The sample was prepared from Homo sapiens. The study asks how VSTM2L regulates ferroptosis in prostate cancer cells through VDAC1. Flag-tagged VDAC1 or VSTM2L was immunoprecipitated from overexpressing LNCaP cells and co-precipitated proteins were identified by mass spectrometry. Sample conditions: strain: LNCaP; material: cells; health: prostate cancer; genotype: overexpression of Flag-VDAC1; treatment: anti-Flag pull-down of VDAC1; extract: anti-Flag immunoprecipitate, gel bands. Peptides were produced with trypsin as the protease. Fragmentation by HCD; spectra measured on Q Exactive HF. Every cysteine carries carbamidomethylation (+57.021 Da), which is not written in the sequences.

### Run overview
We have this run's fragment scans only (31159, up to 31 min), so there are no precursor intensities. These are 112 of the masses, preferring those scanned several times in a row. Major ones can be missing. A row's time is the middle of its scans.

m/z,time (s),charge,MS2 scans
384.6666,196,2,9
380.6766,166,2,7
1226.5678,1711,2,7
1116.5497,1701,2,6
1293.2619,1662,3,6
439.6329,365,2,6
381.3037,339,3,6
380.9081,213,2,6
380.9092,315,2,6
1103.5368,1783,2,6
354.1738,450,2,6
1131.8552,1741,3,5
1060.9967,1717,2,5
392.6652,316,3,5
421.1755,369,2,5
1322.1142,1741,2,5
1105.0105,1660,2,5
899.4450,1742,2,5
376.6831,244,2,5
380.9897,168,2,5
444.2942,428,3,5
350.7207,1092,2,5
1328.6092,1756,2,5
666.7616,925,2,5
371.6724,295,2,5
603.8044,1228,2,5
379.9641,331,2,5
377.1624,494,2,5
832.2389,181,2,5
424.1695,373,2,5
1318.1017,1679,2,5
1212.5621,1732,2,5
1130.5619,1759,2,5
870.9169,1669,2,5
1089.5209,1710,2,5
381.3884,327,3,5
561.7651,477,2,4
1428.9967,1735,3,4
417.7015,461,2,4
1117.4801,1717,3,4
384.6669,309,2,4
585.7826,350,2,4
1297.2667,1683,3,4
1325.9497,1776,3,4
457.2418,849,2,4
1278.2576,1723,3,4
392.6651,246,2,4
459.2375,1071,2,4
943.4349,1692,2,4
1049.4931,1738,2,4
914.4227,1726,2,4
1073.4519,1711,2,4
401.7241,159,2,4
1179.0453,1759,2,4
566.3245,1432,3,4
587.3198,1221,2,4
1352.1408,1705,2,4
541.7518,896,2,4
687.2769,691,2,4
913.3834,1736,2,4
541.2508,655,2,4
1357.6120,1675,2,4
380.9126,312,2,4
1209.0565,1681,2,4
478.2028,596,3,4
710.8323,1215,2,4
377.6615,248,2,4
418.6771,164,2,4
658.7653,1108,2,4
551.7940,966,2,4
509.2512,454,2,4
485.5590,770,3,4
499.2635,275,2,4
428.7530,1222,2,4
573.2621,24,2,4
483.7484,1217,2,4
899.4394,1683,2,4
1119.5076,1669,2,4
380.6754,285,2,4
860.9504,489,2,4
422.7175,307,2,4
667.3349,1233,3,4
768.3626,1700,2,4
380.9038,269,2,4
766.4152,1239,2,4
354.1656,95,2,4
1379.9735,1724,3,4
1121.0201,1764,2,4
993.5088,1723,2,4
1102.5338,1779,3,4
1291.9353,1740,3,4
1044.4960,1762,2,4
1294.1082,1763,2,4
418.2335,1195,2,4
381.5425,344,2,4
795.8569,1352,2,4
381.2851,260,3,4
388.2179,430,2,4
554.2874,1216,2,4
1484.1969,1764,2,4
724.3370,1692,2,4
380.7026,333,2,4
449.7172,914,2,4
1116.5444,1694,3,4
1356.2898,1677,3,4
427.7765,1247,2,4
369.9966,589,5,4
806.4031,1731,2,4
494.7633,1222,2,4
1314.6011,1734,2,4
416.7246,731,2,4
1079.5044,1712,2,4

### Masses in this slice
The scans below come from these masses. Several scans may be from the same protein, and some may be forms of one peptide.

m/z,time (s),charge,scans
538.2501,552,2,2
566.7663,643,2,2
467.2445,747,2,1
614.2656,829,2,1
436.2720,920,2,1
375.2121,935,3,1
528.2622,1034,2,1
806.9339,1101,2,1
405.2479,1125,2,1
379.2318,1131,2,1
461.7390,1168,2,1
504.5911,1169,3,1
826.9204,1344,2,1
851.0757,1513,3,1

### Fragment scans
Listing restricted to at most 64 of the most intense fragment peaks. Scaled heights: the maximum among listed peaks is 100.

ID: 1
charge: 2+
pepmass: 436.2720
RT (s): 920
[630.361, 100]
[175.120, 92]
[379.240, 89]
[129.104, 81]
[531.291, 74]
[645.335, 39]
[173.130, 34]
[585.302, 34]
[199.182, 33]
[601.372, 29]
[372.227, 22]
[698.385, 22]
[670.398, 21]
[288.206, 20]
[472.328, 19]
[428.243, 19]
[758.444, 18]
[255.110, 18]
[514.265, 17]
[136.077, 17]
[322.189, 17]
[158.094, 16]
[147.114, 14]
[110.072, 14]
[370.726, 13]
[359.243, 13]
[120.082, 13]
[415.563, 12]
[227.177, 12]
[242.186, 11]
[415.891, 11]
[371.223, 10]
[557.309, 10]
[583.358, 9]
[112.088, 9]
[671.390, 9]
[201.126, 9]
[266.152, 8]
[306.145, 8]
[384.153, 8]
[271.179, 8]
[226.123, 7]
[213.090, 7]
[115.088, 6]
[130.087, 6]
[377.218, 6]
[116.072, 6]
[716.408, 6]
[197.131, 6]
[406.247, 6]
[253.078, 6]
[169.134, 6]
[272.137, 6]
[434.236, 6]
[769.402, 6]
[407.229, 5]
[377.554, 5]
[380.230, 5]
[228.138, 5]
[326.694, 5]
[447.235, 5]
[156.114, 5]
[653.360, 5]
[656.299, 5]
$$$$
Interpreted peaks: 175.120 is y(1); 288.206 is y(2); 531.291 is y(4); 266.152 is y(4)(2+); 630.361 is y(5); 758.444 is y(6); 242.186 is b(2); 158.094 is y(1)-NH3; 271.179 is y(2)-NH3; 514.265 is y(4)-NH3; 370.726 is y(6)-H2O(2+); 371.223 is y(6)-NH3(2+); 112.088 is immonium R-NH3
Best hit: LKVNELR
Estimated confidence: more likely than not
Other candidates: KIVDQIR (less likely)

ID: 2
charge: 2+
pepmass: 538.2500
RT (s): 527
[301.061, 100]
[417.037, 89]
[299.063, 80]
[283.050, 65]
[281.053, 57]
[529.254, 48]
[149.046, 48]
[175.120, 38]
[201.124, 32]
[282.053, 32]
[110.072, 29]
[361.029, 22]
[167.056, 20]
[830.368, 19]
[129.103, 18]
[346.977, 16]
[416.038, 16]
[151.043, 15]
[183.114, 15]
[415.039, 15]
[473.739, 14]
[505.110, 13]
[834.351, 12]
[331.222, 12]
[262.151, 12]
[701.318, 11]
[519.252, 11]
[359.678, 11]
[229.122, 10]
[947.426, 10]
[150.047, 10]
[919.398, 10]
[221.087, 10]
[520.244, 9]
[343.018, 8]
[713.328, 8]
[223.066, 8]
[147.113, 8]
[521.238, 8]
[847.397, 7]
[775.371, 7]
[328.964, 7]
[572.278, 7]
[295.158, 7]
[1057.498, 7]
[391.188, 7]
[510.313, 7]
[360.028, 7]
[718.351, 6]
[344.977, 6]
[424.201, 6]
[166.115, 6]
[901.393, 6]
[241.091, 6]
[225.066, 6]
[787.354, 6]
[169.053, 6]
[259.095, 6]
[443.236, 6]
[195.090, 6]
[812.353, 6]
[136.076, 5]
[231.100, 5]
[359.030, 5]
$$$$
Interpreted peaks: 175.120 is y(1); 331.222 is y(2); 295.158 is y(4)(2+); 718.351 is y(5); 359.678 is y(5)(2+); 847.397 is y(6); 424.201 is y(6)(2+); 473.739 is y(7)(2+); 229.122 is b(2); 901.393 is b(7); 443.236 is y(3)-NH3; 572.278 is y(4)-NH3; 701.318 is y(5)-NH3; 830.368 is y(6)-NH3; 201.124 is a(2); 529.254 is precursor-H2O(2+)
Best hit: EVEEEERR
Estimated confidence: highly likely

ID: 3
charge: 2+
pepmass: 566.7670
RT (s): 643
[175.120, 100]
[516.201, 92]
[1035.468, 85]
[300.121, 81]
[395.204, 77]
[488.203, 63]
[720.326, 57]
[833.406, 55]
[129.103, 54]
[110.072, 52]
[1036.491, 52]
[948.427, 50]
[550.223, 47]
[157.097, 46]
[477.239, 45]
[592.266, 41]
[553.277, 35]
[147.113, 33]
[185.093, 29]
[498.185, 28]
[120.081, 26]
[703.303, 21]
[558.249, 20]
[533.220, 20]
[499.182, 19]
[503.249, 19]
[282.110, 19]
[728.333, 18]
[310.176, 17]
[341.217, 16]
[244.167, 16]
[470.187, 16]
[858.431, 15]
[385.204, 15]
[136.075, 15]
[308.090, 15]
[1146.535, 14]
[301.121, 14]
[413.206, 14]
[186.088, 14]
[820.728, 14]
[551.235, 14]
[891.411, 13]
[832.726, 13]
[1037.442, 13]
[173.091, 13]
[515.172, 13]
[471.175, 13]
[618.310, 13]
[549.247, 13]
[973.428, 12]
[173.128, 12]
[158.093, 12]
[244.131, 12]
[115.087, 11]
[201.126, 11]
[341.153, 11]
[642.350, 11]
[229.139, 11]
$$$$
Interpreted peaks: 175.120 is y(1); 477.239 is y(4); 592.266 is y(5); 720.326 is y(6); 833.406 is y(7); 948.427 is y(8); 1035.468 is y(9); 185.093 is b(2); 300.121 is b(3); 413.206 is b(4); 158.093 is y(1)-NH3; 703.303 is y(6)-NH3; 282.110 is b(3)-H2O; 157.097 is a(2); 558.249 is precursor-NH3(2+)
Best hit: PSDLQDTSNR
Estimated confidence: almost certain

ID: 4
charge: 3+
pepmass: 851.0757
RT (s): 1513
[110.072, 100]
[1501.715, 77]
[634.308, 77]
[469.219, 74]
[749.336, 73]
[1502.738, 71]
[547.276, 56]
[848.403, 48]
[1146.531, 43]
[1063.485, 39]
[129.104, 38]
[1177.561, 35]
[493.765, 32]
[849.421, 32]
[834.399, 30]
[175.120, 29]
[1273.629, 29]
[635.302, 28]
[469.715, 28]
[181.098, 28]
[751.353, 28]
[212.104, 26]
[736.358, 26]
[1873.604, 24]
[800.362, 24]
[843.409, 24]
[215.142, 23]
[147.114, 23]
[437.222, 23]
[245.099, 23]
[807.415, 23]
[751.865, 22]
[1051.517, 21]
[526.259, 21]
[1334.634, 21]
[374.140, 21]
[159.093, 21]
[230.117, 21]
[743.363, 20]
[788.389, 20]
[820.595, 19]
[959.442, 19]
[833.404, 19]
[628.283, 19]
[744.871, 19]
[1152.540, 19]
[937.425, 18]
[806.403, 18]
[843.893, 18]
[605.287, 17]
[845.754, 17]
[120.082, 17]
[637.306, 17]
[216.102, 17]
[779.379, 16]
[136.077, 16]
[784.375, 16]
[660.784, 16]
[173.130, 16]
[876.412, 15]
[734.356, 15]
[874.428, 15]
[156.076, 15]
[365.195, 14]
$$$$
Interpreted peaks: 147.114 is y(1); 547.276 is y(5); 634.308 is y(6); 749.336 is y(7); 848.403 is y(8); 1063.485 is y(10); 1177.561 is y(11); 1501.715 is y(14); 751.353 is y(14)(2+); 245.099 is b(2); 374.140 is b(3); 800.362 is b(7); 937.425 is b(8); 469.219 is b(8)(2+); 744.871 is b(13)(2+); 788.389 is b(14)(2+); 1051.517 is b(19)(2+); 129.104 is y(1)-H2O; 959.442 is y(9)-NH3; 637.306 is y(12)-NH3(2+); 181.098 is b(2)-CH4SO; 736.358 is b(13)-NH3(2+); 779.379 is b(14)-H2O(2+); 843.409 is b(15)-H2O(2+); 843.893 is b(15)-NH3(2+); 212.104 is PN internal; 110.072 is immonium H
Best hit: M(ox)PEANQLHLPNLNSQVDSPSSEK
Estimated confidence: almost certain

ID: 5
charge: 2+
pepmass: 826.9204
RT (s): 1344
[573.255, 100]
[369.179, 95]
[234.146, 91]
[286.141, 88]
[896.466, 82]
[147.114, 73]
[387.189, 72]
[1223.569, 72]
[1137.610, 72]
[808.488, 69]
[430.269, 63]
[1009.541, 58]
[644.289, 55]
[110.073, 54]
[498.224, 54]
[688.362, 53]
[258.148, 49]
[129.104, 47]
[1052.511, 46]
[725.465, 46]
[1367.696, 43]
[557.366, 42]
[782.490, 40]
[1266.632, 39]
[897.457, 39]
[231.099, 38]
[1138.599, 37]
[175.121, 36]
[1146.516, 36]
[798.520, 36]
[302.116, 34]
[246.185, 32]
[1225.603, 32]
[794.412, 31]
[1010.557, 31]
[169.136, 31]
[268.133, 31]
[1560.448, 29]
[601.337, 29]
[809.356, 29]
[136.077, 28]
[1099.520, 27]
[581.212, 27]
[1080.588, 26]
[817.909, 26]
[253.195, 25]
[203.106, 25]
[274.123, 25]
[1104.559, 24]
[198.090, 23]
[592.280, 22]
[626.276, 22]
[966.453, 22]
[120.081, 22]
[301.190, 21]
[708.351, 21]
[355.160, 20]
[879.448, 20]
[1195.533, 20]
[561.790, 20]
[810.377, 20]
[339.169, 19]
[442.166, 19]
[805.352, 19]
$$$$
Interpreted peaks: 147.114 is y(1); 234.146 is y(2); 430.269 is y(4); 601.337 is y(6); 688.362 is y(7); 896.466 is y(9); 1009.541 is y(10); 1080.588 is y(11); 1137.610 is y(12); 1266.632 is y(13); 1367.696 is y(14); 286.141 is b(3); 387.189 is b(4); 573.255 is b(6); 644.289 is b(7); 1052.511 is b(11); 1223.569 is b(13); 129.104 is y(1)-H2O; 879.448 is y(9)-NH3; 268.133 is b(3)-H2O; 369.179 is b(4)-H2O; 498.224 is b(5)-H2O; 626.276 is b(7)-H2O; 258.148 is a(3); 817.909 is precursor-H2O(2+); 231.099 is TE internal; 110.073 is immonium H
Best hit: (fo)-GSLTEGALAHSGNPVSK
Estimated confidence: highly likely

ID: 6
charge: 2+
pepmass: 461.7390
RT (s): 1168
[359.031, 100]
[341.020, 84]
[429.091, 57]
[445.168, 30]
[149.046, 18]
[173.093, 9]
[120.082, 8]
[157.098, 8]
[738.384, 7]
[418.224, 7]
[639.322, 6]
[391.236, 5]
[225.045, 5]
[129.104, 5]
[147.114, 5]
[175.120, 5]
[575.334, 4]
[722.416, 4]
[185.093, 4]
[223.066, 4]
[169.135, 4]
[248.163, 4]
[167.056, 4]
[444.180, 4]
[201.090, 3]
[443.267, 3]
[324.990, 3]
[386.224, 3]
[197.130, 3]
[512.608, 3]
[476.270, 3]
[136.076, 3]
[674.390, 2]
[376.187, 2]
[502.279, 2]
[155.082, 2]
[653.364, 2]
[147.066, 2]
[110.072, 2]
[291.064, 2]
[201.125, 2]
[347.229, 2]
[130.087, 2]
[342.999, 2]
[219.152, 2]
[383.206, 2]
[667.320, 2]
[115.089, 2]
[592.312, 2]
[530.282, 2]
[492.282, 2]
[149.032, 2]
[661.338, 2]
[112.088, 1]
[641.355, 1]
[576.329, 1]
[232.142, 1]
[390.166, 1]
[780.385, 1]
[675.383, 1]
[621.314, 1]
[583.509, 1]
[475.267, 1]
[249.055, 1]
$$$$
Interpreted peaks: 147.114 is y(1); 391.236 is y(3); 492.282 is y(4); 639.322 is y(5); 738.384 is y(6); 418.224 is y(7)(2+); 185.093 is b(2); 129.104 is y(1)-H2O; 130.087 is y(1)-NH3; 621.314 is y(5)-H2O; 674.390 is y(6)-CH4SO; 386.224 is y(7)-CH4SO(2+); 157.098 is a(2); 120.082 is immonium F
Best hit: SPVM(ox)TPFK
Estimated confidence: highly likely

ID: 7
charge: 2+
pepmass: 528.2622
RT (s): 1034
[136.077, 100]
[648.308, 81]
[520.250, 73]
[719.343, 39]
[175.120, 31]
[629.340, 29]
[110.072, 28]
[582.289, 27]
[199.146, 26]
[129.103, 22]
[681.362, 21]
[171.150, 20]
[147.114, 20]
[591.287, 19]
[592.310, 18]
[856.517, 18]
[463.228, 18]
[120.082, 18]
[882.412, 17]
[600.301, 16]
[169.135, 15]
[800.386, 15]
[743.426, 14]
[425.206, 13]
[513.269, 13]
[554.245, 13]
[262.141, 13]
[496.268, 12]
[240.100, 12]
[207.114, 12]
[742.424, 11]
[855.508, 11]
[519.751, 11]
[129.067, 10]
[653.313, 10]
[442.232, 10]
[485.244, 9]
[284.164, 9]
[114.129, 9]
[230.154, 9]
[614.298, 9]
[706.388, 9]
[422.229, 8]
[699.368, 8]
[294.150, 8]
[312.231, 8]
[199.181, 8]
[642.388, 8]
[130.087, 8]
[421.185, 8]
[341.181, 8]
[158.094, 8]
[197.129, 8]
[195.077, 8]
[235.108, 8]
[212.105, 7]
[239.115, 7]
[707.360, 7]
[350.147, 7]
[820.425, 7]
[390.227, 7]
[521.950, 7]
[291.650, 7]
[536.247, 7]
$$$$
Interpreted peaks: 147.114 is y(1); 294.150 is y(2); 706.388 is y(6); 422.229 is y(7)(2+); 350.147 is b(3); 421.185 is b(4); 520.250 is b(5); 129.103 is y(1)-H2O; 130.087 is y(1)-NH3; 230.154 is y(2)-CH4SO; 642.388 is y(6)-CH4SO; 390.227 is y(7)-CH4SO(2+); 195.077 is b(2)-H2O; 496.268 is precursor-CH4SO(2+); 519.751 is precursor-NH3(2+); 110.072 is immonium H
Best hit: PDHAVLEM(ox)K
Estimated confidence: almost certain

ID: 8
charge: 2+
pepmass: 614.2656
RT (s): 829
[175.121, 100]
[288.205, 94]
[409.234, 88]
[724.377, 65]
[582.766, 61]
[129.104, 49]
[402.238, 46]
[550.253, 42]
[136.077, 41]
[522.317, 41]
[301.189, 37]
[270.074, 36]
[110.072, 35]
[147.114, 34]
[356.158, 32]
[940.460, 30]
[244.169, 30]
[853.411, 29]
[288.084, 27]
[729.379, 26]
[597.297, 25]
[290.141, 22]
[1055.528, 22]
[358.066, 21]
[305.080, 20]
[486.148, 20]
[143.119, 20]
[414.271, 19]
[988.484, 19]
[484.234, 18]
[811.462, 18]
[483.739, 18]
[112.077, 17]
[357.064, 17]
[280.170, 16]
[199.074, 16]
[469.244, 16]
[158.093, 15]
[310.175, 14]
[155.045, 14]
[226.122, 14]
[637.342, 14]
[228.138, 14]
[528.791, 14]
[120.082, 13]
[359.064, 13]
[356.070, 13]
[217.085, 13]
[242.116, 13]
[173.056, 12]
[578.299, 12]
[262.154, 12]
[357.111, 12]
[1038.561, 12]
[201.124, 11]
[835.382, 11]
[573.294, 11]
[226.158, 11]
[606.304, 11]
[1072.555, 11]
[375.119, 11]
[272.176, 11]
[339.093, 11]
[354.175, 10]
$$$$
Interpreted peaks: 175.121 is y(1); 409.234 is y(3); 522.317 is y(4); 637.342 is y(5); 724.377 is y(6); 853.411 is y(7); 940.460 is y(8); 173.056 is b(2); 288.084 is b(3); 375.119 is b(4); 158.093 is y(1)-NH3; 310.175 is y(5)-H2O(2+); 354.175 is y(6)-NH3(2+); 155.045 is b(2)-H2O; 270.074 is b(3)-H2O; 357.111 is b(4)-H2O; 486.148 is b(5)-H2O; 110.072 is immonium H
Best hit: (fo)-GSDSESDLPHR
Estimated confidence: more likely than not
Other candidates: GS(fo)DSESDLPHR (less likely)

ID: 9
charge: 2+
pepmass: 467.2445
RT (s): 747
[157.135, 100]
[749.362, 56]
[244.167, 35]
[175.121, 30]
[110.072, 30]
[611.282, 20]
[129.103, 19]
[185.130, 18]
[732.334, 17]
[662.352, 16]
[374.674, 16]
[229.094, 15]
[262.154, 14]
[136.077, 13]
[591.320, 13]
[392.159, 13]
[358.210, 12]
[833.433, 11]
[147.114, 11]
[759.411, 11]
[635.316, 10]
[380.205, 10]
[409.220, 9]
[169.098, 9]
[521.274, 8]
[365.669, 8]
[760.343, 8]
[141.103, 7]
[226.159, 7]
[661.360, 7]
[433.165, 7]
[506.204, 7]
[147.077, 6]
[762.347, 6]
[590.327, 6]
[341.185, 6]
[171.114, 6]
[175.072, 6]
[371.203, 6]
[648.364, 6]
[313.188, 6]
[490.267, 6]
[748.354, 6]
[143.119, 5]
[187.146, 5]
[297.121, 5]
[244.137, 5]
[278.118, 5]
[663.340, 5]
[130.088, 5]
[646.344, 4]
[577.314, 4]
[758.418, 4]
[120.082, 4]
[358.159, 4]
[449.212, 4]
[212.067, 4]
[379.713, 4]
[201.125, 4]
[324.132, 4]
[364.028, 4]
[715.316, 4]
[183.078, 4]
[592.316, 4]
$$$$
Interpreted peaks: 147.114 is y(1); 244.167 is y(2); 358.210 is y(3); 521.274 is y(4); 635.316 is y(5); 749.362 is y(6); 185.130 is b(2); 129.103 is y(1)-H2O; 130.088 is y(1)-NH3; 341.185 is y(3)-NH3; 732.334 is y(6)-NH3; 157.135 is a(2); 229.094 is NN internal; 392.159 is NNY internal; 506.204 is NNYN internal; 136.077 is immonium Y
Best hit: AINNYNPK
Estimated confidence: almost certain

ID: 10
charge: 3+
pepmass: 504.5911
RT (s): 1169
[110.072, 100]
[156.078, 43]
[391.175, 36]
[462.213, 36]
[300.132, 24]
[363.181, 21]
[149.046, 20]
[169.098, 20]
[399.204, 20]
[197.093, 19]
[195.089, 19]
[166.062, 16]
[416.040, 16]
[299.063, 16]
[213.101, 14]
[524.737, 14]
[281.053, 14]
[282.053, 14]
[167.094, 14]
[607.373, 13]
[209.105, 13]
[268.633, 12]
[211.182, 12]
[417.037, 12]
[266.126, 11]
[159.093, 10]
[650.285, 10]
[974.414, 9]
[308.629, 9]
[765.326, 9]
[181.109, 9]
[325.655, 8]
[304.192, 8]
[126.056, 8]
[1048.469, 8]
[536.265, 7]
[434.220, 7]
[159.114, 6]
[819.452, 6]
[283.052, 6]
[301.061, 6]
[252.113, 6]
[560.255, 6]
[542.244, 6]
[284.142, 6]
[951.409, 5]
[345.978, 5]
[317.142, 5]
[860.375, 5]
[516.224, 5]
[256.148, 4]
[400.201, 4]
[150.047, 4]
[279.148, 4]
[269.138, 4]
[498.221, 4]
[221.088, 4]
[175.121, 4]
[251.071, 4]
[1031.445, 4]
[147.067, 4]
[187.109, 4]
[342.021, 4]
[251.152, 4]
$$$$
Interpreted peaks: none
Best hit: not identified

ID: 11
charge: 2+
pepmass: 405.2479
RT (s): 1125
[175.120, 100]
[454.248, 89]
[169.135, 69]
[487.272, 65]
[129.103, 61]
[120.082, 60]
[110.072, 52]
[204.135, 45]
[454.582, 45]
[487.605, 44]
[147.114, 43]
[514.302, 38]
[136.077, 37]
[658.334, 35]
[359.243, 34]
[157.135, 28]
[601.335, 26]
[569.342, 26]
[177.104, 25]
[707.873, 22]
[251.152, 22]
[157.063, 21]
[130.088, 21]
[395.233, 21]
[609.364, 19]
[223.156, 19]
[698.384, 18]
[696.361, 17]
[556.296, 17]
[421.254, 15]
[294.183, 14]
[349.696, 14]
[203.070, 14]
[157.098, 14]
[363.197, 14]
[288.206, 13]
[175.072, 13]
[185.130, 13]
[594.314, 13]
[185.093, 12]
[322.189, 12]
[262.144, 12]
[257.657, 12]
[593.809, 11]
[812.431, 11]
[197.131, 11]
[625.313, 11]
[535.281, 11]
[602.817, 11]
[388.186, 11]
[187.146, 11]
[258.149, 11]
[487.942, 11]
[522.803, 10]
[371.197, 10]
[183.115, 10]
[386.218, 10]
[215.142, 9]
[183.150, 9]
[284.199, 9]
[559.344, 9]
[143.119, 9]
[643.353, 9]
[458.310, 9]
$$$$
Interpreted peaks: 147.114 is y(1); 559.344 is y(5); 251.152 is b(2); 421.254 is b(4); 129.103 is y(1)-H2O; 130.088 is y(1)-NH3; 258.149 is y(2)-H2O; 223.156 is a(2); 110.072 is immonium H
Best hit: HLGLLEK
Estimated confidence: less likely

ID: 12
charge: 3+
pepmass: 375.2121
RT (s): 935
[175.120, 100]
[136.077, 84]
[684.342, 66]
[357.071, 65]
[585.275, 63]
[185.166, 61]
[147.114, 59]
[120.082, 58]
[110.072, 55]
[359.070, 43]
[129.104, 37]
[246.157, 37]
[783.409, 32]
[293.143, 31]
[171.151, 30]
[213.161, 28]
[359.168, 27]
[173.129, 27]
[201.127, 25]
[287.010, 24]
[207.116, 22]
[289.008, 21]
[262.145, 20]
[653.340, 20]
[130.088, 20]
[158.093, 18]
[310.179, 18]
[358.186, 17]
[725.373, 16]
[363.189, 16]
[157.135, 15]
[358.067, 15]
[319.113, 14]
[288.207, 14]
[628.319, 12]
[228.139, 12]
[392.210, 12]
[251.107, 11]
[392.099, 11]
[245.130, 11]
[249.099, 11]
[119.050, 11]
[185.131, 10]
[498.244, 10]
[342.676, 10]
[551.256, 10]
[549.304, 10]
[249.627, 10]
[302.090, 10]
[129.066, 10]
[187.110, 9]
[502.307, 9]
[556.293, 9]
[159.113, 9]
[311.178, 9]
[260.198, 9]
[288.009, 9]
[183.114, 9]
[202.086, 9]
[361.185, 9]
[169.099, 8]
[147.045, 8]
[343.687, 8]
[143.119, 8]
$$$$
Interpreted peaks: 175.120 is y(1); 246.157 is y(2); 361.185 is y(3); 498.244 is y(4); 249.627 is y(4)(2+); 585.275 is y(5); 293.143 is y(5)(2+); 684.342 is y(6); 342.676 is y(6)(2+); 783.409 is y(7); 392.210 is y(7)(2+); 129.066 is b(2); 228.139 is b(3); 158.093 is y(1)-NH3; 110.072 is immonium H
Best hit: GAVIVVSHDAR
Estimated confidence: almost certain

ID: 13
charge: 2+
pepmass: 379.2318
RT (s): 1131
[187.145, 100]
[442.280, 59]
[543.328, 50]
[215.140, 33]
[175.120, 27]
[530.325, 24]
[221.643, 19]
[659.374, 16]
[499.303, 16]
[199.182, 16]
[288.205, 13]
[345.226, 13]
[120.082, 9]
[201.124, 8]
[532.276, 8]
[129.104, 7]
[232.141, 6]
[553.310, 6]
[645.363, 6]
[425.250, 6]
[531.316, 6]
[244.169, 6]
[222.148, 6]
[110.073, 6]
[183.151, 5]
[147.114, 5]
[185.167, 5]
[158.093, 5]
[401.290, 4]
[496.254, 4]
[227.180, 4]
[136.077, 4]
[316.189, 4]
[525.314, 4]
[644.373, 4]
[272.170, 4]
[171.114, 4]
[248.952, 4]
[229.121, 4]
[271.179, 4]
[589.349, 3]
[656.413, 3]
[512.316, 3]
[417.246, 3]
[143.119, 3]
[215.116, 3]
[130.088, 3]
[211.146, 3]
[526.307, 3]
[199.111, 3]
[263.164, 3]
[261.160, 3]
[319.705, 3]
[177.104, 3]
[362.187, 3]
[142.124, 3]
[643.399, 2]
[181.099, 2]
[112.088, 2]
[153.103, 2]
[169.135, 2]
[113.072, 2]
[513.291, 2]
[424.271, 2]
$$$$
Interpreted peaks: 175.120 is y(1); 232.141 is y(2); 345.226 is y(3); 442.280 is y(4); 221.643 is y(4)(2+); 543.328 is y(5); 272.170 is y(5)(2+); 656.413 is y(6); 215.140 is b(2); 316.189 is b(3); 158.093 is y(1)-NH3; 215.116 is y(2)-NH3; 424.271 is y(4)-H2O; 425.250 is y(4)-NH3; 525.314 is y(5)-H2O; 526.307 is y(5)-NH3; 263.164 is y(5)-H2O(2+); 319.705 is y(6)-H2O(2+); 187.145 is a(2); 143.119 is LG-CO internal; 171.114 is LG internal; 181.099 is TP-H2O internal; 183.151 is PL-CO internal; 199.111 is TP internal; 211.146 is PL internal; 112.088 is immonium R-NH3
Best hit: TLTPLGR
Estimated confidence: almost certain

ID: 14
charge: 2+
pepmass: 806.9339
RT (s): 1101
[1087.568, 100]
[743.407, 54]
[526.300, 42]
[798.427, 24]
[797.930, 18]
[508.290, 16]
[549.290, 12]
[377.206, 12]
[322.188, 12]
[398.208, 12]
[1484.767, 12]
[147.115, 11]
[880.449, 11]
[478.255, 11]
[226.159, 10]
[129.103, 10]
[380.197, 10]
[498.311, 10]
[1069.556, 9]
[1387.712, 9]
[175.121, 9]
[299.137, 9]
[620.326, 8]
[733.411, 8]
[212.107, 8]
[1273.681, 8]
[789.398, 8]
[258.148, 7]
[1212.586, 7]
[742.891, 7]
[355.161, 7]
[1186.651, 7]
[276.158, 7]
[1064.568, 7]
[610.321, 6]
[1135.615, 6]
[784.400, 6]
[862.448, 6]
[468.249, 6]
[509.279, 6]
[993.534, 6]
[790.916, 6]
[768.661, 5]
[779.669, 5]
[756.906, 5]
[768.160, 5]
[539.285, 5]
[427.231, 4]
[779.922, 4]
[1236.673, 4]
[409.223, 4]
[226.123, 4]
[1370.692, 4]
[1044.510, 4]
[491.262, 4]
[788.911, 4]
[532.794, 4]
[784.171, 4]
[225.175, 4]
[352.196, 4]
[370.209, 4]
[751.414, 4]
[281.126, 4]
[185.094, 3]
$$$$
Interpreted peaks: 147.115 is y(1); 276.158 is y(2); 377.206 is y(3); 478.255 is y(4); 549.290 is y(5); 620.326 is y(6); 733.411 is y(7); 862.448 is y(8); 1087.568 is y(10); 1186.651 is y(11); 1273.681 is y(12); 1387.712 is y(13); 1484.767 is y(14); 742.891 is y(14)(2+); 226.159 is b(2); 427.231 is b(4); 526.300 is b(5); 751.414 is b(7); 880.449 is b(8); 993.534 is b(9); 1064.568 is b(10); 532.794 is b(10)(2+); 1135.615 is b(11); 1236.673 is b(12); 129.103 is y(1)-H2O; 258.148 is y(2)-H2O; 1069.556 is y(10)-H2O; 1370.692 is y(13)-NH3; 322.188 is b(3)-H2O; 409.223 is b(4)-H2O; 508.290 is b(5)-H2O; 509.279 is b(5)-NH3; 610.321 is b(12)-NH3(2+); 797.930 is precursor-H2O(2+); 798.427 is precursor-NH3(2+); 281.126 is PNS-H2O internal; 299.137 is PNS internal; 355.161 is PQE internal; 398.208 is PNSV internal; 468.249 is PQEL internal; 539.285 is PQELA internal
Best hit: KPNSVPQELAATTEK
Estimated confidence: almost certain

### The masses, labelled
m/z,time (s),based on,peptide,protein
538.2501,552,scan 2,EVEEEERR,LIMCH1
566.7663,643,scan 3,PSDLQDTSNR,LIMCH1
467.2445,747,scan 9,AINNYNPK,YTHDF3
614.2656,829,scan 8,(fo)-GSDSESDLPHR (site uncertain),LIMCH1
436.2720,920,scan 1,LKVNELR (uncertain),"HNRNPUL1, if the peptide is right"
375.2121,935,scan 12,GAVIVVSHDAR,ABCF1
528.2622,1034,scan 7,PDHAVLEM(ox)K,HNRNPUL1
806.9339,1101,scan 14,KPNSVPQELAATTEK,LIMCH1
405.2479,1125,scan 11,HLGLLEK (only a guess),-
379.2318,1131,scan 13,TLTPLGR,PGAM5
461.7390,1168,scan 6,SPVM(ox)TPFK,a variant or close relative of LIMCH1
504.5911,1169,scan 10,no label,-
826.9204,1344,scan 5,(fo)-GSLTEGALAHSGNPVSK,LIMCH1
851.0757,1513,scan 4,M(ox)PEANQLHLPNLNSQVDSPSSEK,LIMCH1

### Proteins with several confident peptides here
- Scans 2, 3, 4, 5, 6, 8 and 14: 7 peptides of LIM and calponin homology domains-containing protein 1 (LIMCH1, Q9UPQ0) or of its close relatives.